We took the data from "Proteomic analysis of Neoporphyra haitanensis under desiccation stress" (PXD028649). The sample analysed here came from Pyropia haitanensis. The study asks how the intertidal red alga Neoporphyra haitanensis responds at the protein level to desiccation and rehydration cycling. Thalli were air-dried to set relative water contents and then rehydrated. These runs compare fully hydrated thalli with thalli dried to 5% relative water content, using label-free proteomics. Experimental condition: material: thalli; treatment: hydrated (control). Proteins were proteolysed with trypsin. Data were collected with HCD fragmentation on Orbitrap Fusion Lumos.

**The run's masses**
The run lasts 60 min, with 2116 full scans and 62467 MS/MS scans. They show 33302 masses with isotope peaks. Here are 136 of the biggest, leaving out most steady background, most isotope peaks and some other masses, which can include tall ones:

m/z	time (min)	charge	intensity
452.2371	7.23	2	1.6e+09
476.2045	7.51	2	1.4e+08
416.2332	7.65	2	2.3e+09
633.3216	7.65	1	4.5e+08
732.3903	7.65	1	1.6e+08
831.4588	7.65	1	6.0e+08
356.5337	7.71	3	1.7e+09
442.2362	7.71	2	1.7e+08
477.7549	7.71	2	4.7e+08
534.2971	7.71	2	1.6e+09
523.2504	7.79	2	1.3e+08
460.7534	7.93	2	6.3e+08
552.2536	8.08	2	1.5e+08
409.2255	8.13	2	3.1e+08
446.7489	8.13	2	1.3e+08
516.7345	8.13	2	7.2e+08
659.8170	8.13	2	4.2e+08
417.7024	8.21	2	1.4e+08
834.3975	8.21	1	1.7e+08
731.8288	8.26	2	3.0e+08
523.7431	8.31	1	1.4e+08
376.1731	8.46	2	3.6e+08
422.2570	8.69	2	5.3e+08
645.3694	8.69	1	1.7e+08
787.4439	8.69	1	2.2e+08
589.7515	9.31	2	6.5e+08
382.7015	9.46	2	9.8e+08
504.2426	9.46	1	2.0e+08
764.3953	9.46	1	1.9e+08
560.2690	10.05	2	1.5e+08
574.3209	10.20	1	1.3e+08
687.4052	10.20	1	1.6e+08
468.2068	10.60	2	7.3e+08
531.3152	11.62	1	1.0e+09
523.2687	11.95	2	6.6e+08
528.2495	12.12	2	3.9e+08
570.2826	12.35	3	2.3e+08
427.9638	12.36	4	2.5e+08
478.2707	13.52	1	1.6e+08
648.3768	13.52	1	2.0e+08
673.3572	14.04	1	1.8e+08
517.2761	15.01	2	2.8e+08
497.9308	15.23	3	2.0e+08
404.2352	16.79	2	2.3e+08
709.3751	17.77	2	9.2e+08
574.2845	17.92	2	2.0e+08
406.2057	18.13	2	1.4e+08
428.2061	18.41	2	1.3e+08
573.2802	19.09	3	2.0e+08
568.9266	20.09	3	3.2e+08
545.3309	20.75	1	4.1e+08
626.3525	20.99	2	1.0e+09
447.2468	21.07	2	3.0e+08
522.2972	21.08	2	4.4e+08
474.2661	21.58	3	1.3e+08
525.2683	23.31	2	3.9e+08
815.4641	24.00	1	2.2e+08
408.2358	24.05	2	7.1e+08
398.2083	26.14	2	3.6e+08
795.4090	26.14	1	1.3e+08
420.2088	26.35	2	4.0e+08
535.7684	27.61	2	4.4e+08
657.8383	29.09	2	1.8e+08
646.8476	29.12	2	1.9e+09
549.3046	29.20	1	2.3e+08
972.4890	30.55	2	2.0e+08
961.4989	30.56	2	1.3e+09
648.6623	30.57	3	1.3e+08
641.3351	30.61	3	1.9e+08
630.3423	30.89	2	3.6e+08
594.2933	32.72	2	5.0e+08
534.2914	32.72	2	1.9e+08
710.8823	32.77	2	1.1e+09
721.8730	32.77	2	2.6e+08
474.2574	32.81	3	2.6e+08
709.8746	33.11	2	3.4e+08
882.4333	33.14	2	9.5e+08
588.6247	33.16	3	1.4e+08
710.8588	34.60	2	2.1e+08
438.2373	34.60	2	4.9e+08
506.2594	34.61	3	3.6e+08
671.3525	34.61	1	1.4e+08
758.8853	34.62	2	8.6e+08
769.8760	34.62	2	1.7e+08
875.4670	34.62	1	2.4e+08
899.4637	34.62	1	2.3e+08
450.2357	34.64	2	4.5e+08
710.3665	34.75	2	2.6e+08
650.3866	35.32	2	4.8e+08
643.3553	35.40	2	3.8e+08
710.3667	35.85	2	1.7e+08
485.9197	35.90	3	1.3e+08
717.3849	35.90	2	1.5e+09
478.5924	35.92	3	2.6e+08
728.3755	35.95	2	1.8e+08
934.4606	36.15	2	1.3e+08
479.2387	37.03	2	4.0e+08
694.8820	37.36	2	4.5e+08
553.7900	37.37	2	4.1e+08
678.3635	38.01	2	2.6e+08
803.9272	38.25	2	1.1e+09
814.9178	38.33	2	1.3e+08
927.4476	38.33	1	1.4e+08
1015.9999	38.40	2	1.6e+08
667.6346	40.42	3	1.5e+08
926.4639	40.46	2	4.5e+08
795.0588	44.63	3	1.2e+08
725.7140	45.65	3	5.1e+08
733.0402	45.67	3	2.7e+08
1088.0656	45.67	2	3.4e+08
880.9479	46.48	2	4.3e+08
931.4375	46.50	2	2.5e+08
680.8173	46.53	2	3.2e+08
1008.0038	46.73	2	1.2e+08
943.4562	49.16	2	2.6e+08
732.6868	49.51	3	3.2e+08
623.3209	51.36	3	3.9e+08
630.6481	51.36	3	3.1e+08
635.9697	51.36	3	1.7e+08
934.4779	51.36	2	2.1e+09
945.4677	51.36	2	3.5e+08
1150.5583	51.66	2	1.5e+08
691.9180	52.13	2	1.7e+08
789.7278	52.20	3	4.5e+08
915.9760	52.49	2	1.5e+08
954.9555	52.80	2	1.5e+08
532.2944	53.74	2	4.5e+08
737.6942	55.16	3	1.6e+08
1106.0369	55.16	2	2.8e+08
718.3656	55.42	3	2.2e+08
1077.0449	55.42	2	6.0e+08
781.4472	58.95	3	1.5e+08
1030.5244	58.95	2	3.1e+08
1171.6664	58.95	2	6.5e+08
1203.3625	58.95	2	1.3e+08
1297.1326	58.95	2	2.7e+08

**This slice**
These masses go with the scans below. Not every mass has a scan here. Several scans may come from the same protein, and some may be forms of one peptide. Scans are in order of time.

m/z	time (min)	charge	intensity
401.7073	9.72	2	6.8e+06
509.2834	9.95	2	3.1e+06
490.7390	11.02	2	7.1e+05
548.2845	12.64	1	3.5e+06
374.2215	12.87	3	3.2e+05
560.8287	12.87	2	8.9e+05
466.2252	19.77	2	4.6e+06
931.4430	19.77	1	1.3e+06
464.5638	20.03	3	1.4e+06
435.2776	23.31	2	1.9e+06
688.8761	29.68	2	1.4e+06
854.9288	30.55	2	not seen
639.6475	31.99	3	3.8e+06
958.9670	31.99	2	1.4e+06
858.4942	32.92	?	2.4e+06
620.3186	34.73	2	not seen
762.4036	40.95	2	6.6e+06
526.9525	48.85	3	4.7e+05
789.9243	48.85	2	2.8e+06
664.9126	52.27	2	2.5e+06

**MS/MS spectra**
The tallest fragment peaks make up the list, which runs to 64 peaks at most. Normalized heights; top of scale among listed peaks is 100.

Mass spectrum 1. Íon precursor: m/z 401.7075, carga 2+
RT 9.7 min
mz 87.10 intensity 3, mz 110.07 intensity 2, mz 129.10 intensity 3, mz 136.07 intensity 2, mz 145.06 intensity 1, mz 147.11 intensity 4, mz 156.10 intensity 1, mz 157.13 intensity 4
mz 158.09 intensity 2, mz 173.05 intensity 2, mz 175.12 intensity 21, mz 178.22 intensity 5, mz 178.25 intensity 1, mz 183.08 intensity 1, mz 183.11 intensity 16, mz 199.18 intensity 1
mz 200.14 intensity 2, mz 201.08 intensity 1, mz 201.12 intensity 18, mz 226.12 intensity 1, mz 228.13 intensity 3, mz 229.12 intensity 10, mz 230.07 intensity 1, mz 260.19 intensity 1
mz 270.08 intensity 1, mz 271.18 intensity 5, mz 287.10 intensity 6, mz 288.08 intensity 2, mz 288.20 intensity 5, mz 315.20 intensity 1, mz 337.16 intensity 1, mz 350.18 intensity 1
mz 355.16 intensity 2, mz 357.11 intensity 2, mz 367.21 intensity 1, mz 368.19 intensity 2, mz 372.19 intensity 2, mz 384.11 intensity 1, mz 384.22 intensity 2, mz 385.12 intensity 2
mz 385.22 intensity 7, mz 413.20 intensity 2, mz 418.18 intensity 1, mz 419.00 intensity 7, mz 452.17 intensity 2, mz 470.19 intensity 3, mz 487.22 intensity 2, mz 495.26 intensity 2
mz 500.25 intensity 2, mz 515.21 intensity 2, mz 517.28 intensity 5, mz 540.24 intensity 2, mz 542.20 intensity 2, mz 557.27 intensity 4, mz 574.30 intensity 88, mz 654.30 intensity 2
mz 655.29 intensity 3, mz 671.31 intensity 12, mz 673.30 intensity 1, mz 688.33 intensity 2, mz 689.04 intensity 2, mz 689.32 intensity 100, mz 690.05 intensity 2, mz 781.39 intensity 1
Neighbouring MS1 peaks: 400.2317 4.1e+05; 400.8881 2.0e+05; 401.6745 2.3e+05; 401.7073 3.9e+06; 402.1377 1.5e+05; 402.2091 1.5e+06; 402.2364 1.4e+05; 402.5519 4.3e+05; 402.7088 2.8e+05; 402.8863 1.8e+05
Matched peaks:
* 175.12 = y1
* 288.20 = y2
* 517.28 = y4
* 574.30 = y5
* 689.32 = y6
* 229.12 = b2
* 515.21 = b5
* 158.09 = y1-17
* 271.18 = y2-17
* 385.22 = y3-17
* 500.25 = y4-17
* 557.27 = y5-17
* 671.31 = y6-18
* 201.12 = a2
* 487.22 = a5
* 145.06 = DG-28 internal
* 173.05 = DG internal
* 200.14 = NI-28 internal
* 228.13 = NI internal
* 287.10 = GDN internal
Proposed peptide: LDGDNIR (95%)

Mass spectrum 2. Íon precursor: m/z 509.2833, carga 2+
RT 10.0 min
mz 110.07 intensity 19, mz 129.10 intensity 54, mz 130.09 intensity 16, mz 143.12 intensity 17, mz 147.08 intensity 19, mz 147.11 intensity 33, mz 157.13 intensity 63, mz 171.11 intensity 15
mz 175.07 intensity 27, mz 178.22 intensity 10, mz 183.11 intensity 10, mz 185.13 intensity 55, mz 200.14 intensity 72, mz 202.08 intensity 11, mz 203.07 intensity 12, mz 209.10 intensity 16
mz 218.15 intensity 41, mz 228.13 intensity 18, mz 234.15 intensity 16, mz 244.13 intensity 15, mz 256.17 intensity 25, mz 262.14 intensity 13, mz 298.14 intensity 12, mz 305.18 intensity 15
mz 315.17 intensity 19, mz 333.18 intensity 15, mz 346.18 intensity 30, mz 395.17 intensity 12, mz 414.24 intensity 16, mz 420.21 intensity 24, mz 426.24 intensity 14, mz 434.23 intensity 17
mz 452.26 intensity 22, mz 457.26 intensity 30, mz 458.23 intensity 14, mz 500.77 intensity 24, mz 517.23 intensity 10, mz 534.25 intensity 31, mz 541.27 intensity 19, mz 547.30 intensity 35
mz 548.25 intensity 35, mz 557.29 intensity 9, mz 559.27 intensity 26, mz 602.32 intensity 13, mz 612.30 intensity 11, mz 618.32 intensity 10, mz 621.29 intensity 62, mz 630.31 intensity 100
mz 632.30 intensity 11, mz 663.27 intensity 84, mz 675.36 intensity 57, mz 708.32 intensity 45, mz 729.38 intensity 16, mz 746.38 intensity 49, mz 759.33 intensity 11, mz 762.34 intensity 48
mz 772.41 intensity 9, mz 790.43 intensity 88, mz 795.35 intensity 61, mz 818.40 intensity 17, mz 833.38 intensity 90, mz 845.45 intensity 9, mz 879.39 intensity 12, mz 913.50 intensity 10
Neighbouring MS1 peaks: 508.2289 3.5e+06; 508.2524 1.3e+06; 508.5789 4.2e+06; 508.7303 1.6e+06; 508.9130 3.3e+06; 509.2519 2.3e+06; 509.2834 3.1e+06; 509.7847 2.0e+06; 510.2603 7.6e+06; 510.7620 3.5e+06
Matched peaks:
* 147.11 = y1
* 234.15 = y2
* 305.18 = y3
* 434.23 = y4
* 547.30 = y5
* 790.43 = y7
* 452.26 = y8^2
* 228.13 = b2
* 129.10 = y1-18
* 130.09 = y1-17
* 209.10 = y4-17^2
* 200.14 = a2
* 315.17 = a3
* 500.77 = parent-17^2
Proposed peptide: NLDKLEASK (99%)
Likely interfering peptide: ALAVDSDGNR, charge 2, m/z 509.25; its peaks: b2 185.13, b3 256.17, y3 346.18, y6 663.27, y7 762.34, y8 833.38

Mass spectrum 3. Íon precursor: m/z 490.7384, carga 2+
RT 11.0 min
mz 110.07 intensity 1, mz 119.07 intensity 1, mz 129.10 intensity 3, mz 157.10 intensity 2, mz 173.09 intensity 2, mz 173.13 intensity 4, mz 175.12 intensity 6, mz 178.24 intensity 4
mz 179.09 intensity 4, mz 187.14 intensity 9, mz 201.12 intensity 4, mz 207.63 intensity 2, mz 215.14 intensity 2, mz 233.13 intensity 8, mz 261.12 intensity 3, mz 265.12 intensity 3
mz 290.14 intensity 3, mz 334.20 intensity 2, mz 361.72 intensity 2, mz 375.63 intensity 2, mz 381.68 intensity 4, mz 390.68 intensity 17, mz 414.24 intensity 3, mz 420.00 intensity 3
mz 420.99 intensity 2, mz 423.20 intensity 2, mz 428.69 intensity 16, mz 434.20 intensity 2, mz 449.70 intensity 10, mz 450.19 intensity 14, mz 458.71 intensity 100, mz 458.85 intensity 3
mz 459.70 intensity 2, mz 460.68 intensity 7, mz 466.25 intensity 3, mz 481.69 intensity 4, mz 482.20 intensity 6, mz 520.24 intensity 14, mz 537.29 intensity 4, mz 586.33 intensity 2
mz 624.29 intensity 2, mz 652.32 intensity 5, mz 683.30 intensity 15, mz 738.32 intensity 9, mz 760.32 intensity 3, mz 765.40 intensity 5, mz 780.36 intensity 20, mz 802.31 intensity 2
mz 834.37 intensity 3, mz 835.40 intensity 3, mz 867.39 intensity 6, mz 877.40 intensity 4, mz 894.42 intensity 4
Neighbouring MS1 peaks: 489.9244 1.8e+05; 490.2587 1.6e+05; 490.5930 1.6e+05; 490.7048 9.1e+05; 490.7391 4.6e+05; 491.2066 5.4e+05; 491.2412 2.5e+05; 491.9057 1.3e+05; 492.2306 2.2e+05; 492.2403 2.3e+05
Matched peaks:
* 175.12 = y1
* 290.14 = y2
* 520.24 = y4
* 683.30 = y5
* 780.36 = y6
* 390.68 = y6^2
* 867.39 = y7
* 434.20 = y7^2
* 201.12 = b2
* 381.68 = y6-18^2
* 173.13 = a2
Proposed peptide: ISPYTEDR (99%)

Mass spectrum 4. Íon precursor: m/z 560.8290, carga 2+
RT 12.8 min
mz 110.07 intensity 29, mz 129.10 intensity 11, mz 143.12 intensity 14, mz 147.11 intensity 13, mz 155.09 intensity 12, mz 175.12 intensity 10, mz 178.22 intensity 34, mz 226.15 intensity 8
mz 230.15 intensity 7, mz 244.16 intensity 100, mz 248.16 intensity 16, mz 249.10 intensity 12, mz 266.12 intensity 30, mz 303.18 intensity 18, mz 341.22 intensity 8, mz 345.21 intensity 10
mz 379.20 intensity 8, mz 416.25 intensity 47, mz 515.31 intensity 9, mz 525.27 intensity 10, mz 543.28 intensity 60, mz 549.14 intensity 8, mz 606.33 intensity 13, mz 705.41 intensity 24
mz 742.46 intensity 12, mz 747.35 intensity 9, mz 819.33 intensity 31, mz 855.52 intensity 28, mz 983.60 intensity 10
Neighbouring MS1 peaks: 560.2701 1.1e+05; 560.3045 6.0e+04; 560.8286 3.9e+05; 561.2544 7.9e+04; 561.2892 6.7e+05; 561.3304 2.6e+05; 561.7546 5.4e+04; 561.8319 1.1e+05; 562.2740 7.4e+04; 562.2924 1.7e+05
Matched peaks:
* 147.11 = y1
* 248.16 = y2
* 416.25 = y4
* 515.31 = y5
* 742.46 = y7
* 855.52 = y8
* 983.60 = y9
* 266.12 = b2
* 606.33 = b5
* 705.41 = b6
* 129.10 = y1-18
* 230.15 = y2-18
* 249.10 = b2-17
* 110.07 = H immonium
Proposed peptide: HQIVQVPATK (99%)

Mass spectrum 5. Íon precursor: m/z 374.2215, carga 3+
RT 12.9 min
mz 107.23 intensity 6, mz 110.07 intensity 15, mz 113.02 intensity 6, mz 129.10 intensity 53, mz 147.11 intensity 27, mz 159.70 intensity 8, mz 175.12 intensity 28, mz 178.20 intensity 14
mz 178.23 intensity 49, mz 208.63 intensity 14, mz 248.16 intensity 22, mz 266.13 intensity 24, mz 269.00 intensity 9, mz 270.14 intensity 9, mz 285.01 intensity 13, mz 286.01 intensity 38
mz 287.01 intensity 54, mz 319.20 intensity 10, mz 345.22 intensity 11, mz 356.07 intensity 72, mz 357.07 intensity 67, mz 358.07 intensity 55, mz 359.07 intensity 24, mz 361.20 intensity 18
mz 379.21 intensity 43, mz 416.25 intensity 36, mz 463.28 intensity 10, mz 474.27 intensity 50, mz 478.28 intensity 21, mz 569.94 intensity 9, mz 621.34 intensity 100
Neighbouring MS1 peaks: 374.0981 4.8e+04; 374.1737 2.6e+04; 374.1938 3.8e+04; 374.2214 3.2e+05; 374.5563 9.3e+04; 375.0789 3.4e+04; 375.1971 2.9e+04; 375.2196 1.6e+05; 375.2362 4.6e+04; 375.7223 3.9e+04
The same neutral mass as scan 4, at another charge and at about the same time. Shared peaks include that scan's b2, y1, y2 and y4.
Matched peaks:
* 147.11 = y1
* 248.16 = y2
* 319.20 = y3
* 416.25 = y4
* 208.63 = y4^2
* 266.13 = b2
* 379.21 = b3
* 478.28 = b4
* 129.10 = y1-18
* 361.20 = b3-18
* 270.14 = PAT internal
* 110.07 = H immonium
Proposed peptide: HQIVQVPATK (99%)

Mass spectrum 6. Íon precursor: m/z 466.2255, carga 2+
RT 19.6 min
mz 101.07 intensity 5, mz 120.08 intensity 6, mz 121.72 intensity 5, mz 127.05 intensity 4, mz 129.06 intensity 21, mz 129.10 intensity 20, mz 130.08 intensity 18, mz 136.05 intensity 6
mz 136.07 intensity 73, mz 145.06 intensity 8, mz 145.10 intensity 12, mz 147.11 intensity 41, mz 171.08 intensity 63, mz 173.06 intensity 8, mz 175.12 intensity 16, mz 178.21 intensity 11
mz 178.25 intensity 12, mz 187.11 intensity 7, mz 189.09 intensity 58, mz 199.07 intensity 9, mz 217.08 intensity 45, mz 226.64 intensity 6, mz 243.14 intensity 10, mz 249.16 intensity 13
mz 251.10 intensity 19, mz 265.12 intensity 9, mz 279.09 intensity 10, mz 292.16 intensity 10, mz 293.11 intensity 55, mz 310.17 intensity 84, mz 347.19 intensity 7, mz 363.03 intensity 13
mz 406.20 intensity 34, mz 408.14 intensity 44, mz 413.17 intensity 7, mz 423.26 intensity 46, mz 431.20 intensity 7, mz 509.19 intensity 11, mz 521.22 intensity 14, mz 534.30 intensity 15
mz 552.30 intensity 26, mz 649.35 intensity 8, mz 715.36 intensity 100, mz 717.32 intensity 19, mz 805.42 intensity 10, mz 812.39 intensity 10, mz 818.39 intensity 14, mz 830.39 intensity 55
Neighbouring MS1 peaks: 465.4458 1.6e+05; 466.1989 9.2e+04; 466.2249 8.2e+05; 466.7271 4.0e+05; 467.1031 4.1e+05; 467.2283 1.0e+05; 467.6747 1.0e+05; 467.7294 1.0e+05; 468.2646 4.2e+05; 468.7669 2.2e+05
Matched peaks:
* 147.11 = y1
* 310.17 = y2
* 423.26 = y3
* 552.30 = y4
* 715.36 = y5
* 830.39 = y6
* 217.08 = b2
* 509.19 = b4
* 129.10 = y1-18
* 130.08 = y1-17
* 292.16 = y2-18
* 199.07 = b2-18
* 189.09 = a2
* 251.10 = DY-28 internal
* 265.12 = YE-28 internal
* 279.09 = DY internal
* 293.11 = YE internal
* 408.14 = DYE internal
* 521.22 = DYEL internal
* 136.07 = Y immonium
Proposed peptide: TDYELYK (99%)

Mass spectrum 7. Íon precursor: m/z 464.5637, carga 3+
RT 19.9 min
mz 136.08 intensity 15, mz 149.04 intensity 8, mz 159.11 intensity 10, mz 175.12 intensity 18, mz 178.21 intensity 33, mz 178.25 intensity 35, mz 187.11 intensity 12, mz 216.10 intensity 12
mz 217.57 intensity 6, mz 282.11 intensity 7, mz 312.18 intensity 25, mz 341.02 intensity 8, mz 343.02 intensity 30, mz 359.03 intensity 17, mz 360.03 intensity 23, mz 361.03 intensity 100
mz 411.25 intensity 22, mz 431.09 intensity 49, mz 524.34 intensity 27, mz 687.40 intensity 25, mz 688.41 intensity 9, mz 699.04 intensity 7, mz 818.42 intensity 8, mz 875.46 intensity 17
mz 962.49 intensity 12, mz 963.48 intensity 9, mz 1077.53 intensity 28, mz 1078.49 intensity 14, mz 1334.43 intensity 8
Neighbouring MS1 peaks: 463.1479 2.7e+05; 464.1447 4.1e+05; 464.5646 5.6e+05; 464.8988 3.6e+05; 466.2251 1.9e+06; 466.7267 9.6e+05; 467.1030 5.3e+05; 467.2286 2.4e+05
Matched peaks:
* 175.12 = y1
* 312.18 = y2
* 411.25 = y3
* 524.34 = y4
* 687.40 = y5
* 818.42 = y6
* 875.46 = y7
* 962.49 = y8
* 1077.53 = y9
* 187.11 = b2
* 159.11 = a2
* 136.08 = Y immonium
Proposed peptide: VSQDSGMYLVHR (99%)

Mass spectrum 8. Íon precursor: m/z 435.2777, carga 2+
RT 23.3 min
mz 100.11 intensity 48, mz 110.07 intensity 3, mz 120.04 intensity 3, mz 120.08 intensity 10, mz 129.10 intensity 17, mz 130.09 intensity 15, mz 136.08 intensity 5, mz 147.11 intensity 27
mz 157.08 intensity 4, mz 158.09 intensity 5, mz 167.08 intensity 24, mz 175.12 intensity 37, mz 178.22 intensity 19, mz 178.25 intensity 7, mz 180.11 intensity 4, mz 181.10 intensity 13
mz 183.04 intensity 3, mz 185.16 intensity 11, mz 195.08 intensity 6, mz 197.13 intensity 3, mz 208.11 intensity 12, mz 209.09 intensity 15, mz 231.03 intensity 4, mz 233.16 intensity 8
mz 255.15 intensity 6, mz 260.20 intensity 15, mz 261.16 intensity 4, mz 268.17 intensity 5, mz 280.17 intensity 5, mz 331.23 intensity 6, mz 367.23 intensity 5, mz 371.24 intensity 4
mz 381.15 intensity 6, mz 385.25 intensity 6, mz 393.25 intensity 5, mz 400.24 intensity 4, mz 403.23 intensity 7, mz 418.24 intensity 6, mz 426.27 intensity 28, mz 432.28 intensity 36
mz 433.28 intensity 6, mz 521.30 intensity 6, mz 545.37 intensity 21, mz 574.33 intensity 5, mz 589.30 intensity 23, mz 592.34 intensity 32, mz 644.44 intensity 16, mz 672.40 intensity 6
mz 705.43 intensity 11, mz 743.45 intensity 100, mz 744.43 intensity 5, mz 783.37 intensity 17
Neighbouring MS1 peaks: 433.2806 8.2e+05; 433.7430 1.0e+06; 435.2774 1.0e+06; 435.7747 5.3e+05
Matched peaks:
* 147.11 = y1
* 260.20 = y2
* 331.23 = y3
* 432.28 = y4
* 545.37 = y5
* 644.44 = y6
* 371.24 = y7^2
* 129.10 = y1-18
* 130.09 = y1-17
* 208.11 = b2-18
* 209.09 = b2-17
* 521.30 = b5-18
* 592.34 = b6-18
* 705.43 = b7-18
* 426.27 = parent-18^2
* 385.25 = VITA internal
Proposed peptide: QPVITALK (99%)

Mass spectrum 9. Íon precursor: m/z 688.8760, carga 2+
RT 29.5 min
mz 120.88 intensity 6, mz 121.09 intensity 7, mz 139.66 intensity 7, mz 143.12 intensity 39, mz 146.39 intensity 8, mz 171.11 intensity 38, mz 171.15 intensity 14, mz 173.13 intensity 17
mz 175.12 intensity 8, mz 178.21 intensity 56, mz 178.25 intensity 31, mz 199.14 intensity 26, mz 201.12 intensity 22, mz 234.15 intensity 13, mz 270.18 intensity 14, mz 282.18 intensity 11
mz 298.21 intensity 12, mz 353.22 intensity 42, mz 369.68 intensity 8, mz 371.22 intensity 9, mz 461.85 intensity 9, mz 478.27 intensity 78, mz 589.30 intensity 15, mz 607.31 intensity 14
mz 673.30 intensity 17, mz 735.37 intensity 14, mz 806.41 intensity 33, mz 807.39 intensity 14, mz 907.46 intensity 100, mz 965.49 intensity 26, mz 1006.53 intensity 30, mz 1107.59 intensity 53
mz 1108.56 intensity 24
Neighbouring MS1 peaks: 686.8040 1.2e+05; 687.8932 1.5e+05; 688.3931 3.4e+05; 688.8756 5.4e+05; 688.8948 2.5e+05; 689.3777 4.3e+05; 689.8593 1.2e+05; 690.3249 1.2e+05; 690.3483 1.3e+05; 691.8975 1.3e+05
Matched peaks:
* 234.15 = y2
* 478.27 = y4
* 607.31 = y5
* 735.37 = y6
* 806.41 = y7
* 907.46 = y8
* 1006.53 = y9
* 1107.59 = y10
* 171.11 = b2
* 270.18 = b3
* 371.22 = b4
* 589.30 = y5-18
* 353.22 = b4-18
* 143.12 = a2
* 173.13 = VT-28 internal
* 199.14 = VV internal
* 201.12 = VT internal
Proposed peptide: AVVTVTAQEPFSK (99%)

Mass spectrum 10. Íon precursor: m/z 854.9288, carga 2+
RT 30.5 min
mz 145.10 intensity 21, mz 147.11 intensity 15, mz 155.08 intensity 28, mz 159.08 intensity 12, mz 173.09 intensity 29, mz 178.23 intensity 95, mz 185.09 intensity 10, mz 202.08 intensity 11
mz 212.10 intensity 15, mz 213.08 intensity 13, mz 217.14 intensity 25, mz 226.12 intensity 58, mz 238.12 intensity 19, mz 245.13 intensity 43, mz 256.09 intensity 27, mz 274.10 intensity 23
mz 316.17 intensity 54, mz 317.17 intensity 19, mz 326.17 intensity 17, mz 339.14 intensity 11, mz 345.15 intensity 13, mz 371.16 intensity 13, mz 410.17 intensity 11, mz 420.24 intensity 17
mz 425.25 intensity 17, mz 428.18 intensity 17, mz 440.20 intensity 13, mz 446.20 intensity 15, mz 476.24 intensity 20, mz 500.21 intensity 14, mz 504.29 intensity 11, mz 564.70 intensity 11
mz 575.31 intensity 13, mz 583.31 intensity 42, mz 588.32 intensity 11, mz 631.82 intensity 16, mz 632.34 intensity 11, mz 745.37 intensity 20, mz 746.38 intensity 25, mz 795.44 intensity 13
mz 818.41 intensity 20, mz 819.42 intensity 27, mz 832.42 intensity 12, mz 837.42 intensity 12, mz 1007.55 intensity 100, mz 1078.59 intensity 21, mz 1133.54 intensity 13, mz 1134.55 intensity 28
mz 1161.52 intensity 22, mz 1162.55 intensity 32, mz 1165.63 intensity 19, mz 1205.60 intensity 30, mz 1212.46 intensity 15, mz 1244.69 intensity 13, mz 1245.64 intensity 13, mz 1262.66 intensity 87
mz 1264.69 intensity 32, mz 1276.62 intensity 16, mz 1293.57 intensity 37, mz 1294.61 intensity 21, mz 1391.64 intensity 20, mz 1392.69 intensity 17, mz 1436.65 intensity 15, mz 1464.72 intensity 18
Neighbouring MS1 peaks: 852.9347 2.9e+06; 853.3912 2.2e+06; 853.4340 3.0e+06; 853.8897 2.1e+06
Matched peaks:
* 147.11 = y1
* 420.24 = y4
* 583.31 = y5
* 1007.55 = y9
* 1078.59 = y10
* 1165.63 = y11
* 1262.66 = y12
* 631.82 = y12^2
* 1464.72 = y14
* 173.09 = b2
* 446.20 = b5
* 1245.64 = y12-17
* 155.08 = b2-18
* 226.12 = b3-18
* 428.18 = b5-18
* 145.10 = a2
* 256.09 = ASD-18 internal
* 274.10 = ASD internal
* 326.17 = PDL internal
Proposed peptide: ATASDPSAPDLVYTATK via the M+1 peak (99%)

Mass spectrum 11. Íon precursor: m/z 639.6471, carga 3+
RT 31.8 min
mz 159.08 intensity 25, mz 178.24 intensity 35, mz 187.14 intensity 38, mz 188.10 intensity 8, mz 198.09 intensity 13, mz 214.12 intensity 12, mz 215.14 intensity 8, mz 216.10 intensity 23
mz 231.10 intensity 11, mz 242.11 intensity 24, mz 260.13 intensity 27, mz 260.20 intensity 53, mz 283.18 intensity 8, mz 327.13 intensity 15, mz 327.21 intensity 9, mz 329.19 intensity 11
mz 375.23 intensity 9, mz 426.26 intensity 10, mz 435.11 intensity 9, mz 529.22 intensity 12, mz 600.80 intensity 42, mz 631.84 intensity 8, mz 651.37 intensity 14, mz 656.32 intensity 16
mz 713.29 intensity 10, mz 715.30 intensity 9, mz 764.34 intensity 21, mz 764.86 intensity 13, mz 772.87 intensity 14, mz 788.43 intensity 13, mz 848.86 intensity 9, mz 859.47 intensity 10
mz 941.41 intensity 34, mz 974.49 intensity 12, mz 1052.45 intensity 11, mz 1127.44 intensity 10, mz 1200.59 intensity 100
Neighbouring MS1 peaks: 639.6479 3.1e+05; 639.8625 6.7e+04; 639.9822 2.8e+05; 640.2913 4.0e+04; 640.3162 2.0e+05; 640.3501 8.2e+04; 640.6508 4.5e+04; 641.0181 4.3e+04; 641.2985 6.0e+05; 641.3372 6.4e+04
Matched peaks:
* 260.20 = y2
* 375.23 = y3
* 651.37 = y5
* 788.43 = y6
* 859.47 = y7
* 974.49 = y8
* 1200.59 = y10
* 600.80 = y10^2
* 772.87 = y13^2
* 159.08 = b2
* 260.13 = b3
* 656.32 = y11-18^2
* 242.11 = b3-18
* 187.14 = TI-28 internal
* 188.10 = NT-28 internal
* 198.09 = NT-18 internal
* 215.14 = TI internal
* 216.10 = NT internal
* 231.10 = TE internal
* 329.19 = TIN internal
* 713.29 = PEDAHY internal
Proposed peptide: SATINTEPEDAHYLDLK (99%)

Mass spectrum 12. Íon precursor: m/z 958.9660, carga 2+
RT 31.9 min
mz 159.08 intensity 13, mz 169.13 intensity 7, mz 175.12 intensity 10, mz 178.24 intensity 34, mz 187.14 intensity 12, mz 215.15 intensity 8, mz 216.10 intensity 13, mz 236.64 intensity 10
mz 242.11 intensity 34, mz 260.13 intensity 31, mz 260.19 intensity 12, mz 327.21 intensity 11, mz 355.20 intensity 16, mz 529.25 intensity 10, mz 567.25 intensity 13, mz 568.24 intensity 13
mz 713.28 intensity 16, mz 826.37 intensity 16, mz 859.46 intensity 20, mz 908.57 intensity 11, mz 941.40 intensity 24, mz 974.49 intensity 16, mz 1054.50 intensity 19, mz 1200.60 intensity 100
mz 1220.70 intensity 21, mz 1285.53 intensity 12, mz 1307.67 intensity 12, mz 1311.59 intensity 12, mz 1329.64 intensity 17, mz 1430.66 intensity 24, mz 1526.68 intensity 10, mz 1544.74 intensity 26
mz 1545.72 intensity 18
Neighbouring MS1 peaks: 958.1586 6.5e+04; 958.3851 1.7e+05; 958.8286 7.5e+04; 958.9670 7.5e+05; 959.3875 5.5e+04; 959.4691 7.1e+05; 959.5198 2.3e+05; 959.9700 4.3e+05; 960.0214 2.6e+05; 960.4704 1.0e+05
The same neutral mass as scan 11, in a different charge state and at about the same time. The peaks in common include scan 11's b2, b3, y2, y7, y8 and y10.
Matched peaks:
* 260.19 = y2
* 859.46 = y7
* 974.49 = y8
* 1200.60 = y10
* 1329.64 = y11
* 1430.66 = y12
* 1544.74 = y13
* 159.08 = b2
* 260.13 = b3
* 1526.68 = y13-18
* 242.11 = b3-18
* 355.20 = b4-18
* 216.10 = NT internal
* 713.28 = PEDAHY internal
Proposed peptide: SATINTEPEDAHYLDLK (99%)

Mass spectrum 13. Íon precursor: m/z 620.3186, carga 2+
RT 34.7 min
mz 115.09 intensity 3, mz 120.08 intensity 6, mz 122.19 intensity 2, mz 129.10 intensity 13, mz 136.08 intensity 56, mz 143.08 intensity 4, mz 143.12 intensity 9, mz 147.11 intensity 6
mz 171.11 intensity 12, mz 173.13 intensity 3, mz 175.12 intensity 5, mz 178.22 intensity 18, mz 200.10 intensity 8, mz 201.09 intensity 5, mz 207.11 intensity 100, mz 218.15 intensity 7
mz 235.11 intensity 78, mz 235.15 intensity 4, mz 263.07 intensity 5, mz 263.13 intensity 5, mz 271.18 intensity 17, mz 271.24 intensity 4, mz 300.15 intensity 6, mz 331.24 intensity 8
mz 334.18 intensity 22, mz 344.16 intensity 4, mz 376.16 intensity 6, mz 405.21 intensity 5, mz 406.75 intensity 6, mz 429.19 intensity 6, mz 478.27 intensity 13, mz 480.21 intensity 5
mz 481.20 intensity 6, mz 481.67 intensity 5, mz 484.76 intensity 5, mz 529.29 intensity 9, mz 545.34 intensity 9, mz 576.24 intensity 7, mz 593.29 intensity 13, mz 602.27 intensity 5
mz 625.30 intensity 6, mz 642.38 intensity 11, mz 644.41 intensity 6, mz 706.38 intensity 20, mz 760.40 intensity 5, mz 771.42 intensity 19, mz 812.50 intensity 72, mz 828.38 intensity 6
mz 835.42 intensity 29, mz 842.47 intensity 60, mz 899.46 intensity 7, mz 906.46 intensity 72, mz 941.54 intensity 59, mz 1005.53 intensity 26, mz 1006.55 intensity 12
Matched peaks:
* 147.11 = y1
* 478.27 = y4
* 593.29 = y5
* 706.38 = y6
* 835.42 = y7
* 906.46 = y8
* 1005.53 = y9
* 235.11 = b2
* 334.18 = b3
* 405.21 = b4
* 129.10 = y1-18
* 207.11 = a2
* 143.12 = VA-28 internal
* 171.11 = VA internal
* 201.09 = AE internal
* 300.15 = VAE internal
* 136.08 = Y immonium
Proposed peptide: AYVAEIDMLSK (99%)

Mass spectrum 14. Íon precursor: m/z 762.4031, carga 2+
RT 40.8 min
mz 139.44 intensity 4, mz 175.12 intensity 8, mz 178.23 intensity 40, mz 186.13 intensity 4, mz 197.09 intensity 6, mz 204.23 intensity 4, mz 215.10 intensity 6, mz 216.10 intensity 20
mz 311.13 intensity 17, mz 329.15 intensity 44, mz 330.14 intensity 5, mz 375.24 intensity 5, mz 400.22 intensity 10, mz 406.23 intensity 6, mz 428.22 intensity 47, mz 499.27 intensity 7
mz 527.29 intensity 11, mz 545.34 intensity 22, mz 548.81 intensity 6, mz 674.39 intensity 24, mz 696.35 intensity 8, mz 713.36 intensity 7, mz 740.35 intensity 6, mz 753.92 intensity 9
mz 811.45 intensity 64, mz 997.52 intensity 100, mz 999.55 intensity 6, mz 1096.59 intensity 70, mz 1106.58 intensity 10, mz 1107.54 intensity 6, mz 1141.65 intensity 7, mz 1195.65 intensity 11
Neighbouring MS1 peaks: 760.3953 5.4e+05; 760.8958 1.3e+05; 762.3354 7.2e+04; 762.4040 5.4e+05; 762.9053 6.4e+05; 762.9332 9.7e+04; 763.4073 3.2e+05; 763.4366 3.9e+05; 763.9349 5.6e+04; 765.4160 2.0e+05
Matched peaks:
* 175.12 = y1
* 375.24 = y3
* 545.34 = y5
* 674.39 = y6
* 811.45 = y7
* 406.23 = y7^2
* 997.52 = y8
* 499.27 = y8^2
* 1096.59 = y9
* 215.10 = b2
* 329.15 = b3
* 428.22 = b4
* 527.29 = b5
* 713.36 = b6
* 197.09 = b2-18
* 311.13 = b3-18
* 400.22 = a4
* 216.10 = TN internal
Proposed peptide: (+42.01)-ATNVVWHEGLVTR (99%)

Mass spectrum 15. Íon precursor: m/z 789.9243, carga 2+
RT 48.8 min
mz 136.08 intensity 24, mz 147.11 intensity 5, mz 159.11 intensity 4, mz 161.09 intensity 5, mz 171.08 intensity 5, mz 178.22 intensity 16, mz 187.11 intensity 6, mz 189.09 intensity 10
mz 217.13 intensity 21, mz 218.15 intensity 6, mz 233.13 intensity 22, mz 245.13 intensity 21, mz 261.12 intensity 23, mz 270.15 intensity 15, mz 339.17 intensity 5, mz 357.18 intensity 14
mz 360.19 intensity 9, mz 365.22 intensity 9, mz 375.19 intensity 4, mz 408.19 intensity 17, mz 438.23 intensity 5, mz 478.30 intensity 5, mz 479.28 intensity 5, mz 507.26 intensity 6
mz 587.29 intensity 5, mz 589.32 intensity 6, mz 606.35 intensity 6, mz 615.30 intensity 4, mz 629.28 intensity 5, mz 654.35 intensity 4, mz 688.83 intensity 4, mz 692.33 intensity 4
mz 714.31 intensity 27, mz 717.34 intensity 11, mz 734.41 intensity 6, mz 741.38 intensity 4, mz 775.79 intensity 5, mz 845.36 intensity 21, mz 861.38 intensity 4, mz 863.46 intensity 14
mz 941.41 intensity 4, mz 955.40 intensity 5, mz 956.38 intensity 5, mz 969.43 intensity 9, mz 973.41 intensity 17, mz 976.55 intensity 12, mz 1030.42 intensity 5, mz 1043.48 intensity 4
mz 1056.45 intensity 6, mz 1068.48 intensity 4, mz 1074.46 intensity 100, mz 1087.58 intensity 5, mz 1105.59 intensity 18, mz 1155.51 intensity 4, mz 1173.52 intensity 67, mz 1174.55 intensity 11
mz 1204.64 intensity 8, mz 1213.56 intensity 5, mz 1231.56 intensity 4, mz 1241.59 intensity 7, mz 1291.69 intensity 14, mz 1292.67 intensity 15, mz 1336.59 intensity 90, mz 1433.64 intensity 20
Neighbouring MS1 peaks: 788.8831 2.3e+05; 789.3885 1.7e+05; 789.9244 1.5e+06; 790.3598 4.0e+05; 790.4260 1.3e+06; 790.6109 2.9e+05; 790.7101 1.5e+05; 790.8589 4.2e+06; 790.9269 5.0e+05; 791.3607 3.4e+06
Matched peaks:
* 147.11 = y1
* 218.15 = y2
* 365.22 = y3
* 478.30 = y4
* 606.35 = y5
* 734.41 = y6
* 863.46 = y7
* 976.55 = y8
* 1105.59 = y9
* 1204.64 = y10
* 1291.69 = y11
* 189.09 = b2
* 375.19 = b4
* 589.32 = y5-17
* 1087.58 = y9-18
* 171.08 = b2-18
* 270.15 = b3-18
* 357.18 = b4-18
* 161.09 = a2
Proposed peptide: STVSVELEQQLFAK (99%)

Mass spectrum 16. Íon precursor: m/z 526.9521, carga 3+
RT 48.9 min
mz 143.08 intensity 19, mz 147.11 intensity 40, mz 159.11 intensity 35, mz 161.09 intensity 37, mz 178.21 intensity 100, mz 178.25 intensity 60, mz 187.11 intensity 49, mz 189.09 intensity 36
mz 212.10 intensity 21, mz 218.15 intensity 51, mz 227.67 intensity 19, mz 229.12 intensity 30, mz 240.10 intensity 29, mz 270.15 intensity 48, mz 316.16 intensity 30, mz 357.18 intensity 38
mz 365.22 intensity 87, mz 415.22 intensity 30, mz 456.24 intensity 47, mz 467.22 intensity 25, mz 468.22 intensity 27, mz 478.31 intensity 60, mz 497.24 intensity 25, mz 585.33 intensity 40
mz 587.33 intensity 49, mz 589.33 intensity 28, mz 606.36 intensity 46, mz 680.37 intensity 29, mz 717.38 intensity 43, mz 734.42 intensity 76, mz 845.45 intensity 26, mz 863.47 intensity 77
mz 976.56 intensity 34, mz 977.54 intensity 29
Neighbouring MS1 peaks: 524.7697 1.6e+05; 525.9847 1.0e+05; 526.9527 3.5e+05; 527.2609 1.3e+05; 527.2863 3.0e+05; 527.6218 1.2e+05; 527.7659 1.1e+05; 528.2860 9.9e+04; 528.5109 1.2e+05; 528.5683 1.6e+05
Same neutral mass as scan 15, at another charge and at about the same time. Recurring here: that scan's y1, y2, y3, y4, y5, y6, y7 and y8.
Matched peaks:
* 147.11 = y1
* 218.15 = y2
* 365.22 = y3
* 478.31 = y4
* 606.36 = y5
* 734.42 = y6
* 863.47 = y7
* 976.56 = y8
* 189.09 = b2
* 589.33 = y5-17
* 717.38 = y6-17
* 845.45 = y7-18
* 270.15 = b3-18
* 357.18 = b4-18
* 456.24 = b5-18
* 161.09 = a2
* 159.11 = VS-28 internal
* 187.11 = VS internal
* 229.12 = VE internal
* 415.22 = VSVE internal
Proposed peptide: STVSVELEQQLFAK (99%)

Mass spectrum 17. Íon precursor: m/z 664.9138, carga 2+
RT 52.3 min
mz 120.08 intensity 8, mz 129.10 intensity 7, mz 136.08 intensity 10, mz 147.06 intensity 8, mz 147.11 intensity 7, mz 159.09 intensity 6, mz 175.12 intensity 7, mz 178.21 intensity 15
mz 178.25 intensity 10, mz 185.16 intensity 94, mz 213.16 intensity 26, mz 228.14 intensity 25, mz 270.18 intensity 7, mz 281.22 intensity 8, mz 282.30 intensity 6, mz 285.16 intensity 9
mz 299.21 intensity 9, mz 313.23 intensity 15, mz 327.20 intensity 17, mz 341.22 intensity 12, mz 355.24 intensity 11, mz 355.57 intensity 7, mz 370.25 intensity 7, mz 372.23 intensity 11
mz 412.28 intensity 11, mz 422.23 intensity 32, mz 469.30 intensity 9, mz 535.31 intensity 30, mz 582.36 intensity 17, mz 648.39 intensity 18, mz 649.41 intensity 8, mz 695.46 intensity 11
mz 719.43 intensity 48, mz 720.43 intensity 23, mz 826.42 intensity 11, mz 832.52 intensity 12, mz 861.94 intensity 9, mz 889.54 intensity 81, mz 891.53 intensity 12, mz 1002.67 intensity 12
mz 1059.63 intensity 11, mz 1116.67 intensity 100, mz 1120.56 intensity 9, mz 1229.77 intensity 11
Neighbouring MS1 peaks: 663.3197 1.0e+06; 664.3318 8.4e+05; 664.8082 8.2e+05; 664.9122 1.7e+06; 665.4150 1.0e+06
Matched peaks:
* 147.11 = y1
* 422.23 = y4
* 535.31 = y5
* 719.43 = y7
* 832.52 = y8
* 889.54 = y9
* 1116.67 = y12
* 1229.77 = y13
* 213.16 = b2
* 270.18 = b3
* 327.20 = b4
* 185.16 = a2
* 299.21 = a4
* 228.14 = LGG internal
* 285.16 = GGLG internal
* 341.22 = LGGL internal
* 355.24 = LGIA internal
Proposed peptide: VLGGLGIALISTSK (99%)

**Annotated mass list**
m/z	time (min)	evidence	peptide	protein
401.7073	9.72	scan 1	LDGDNIR	Uncharacterized protein (A0ACC3CKA9)
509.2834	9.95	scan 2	NLDKLEASK	Uncharacterized protein (A0ACC3BN72)
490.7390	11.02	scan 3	ISPYTEDR	Uncharacterized protein (A0ACC3CKA9)
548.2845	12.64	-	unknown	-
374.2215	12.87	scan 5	HQIVQVPATK	rps8
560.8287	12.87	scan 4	HQIVQVPATK	rps8
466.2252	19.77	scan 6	TDYELYK	Uncharacterized protein (A0ACC3BN72)
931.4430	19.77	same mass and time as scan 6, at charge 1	TDYELYK	Uncharacterized protein (A0ACC3BN72)
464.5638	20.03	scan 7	VSQDSGMYLVHR	rpl4
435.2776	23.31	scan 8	QPVITALK	rps8
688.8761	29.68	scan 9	AVVTVTAQEPFSK	Uncharacterized protein (A0ACC3BLN8)
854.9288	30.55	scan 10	ATASDPSAPDLVYTATK via the M+1 peak	Uncharacterized protein (A0ACC3BN72)
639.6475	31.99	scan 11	SATINTEPEDAHYLDLK	Uncharacterized protein (A0ACC3BN72)
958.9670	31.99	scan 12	SATINTEPEDAHYLDLK	Uncharacterized protein (A0ACC3BN72)
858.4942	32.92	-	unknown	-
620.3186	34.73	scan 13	AYVAEIDMLSK	Uncharacterized protein (A0ACC3BN72)
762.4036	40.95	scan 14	(+42.01)-ATNVVWHEGLVTR	Uncharacterized protein (A0ACC3CKA9)
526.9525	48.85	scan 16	STVSVELEQQLFAK	Uncharacterized protein (A0ACC3CKA9)
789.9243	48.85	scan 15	STVSVELEQQLFAK	Uncharacterized protein (A0ACC3CKA9)
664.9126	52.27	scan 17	VLGGLGIALISTSK	rps8

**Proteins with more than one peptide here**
- Scans 1, 3, 14, 15 and 16: 4 peptides of Uncharacterized protein (I4F81_012889, A0ACC3CKA9, Pyropia yezoensis). These scans cover residues 2-14, 39-52, 59-65 and 105-112 of its 233 residues.
- Scans 2, 6, 10, 11, 12 and 13: 5 peptides of Uncharacterized protein (I4F81_001636, A0ACC3BN72, Pyropia yezoensis). These scans cover residues 11-27, 112-122, 132-138, 158-166 and 268-284 of its 288 residues.
- Scans 4, 5, 8 and 17: 3 peptides of Small ribosomal subunit protein uS8c (rps8, M9PR76, Pyropia haitanensis). These scans cover residues 13-22, 63-70 and 89-102 of its 124 residues.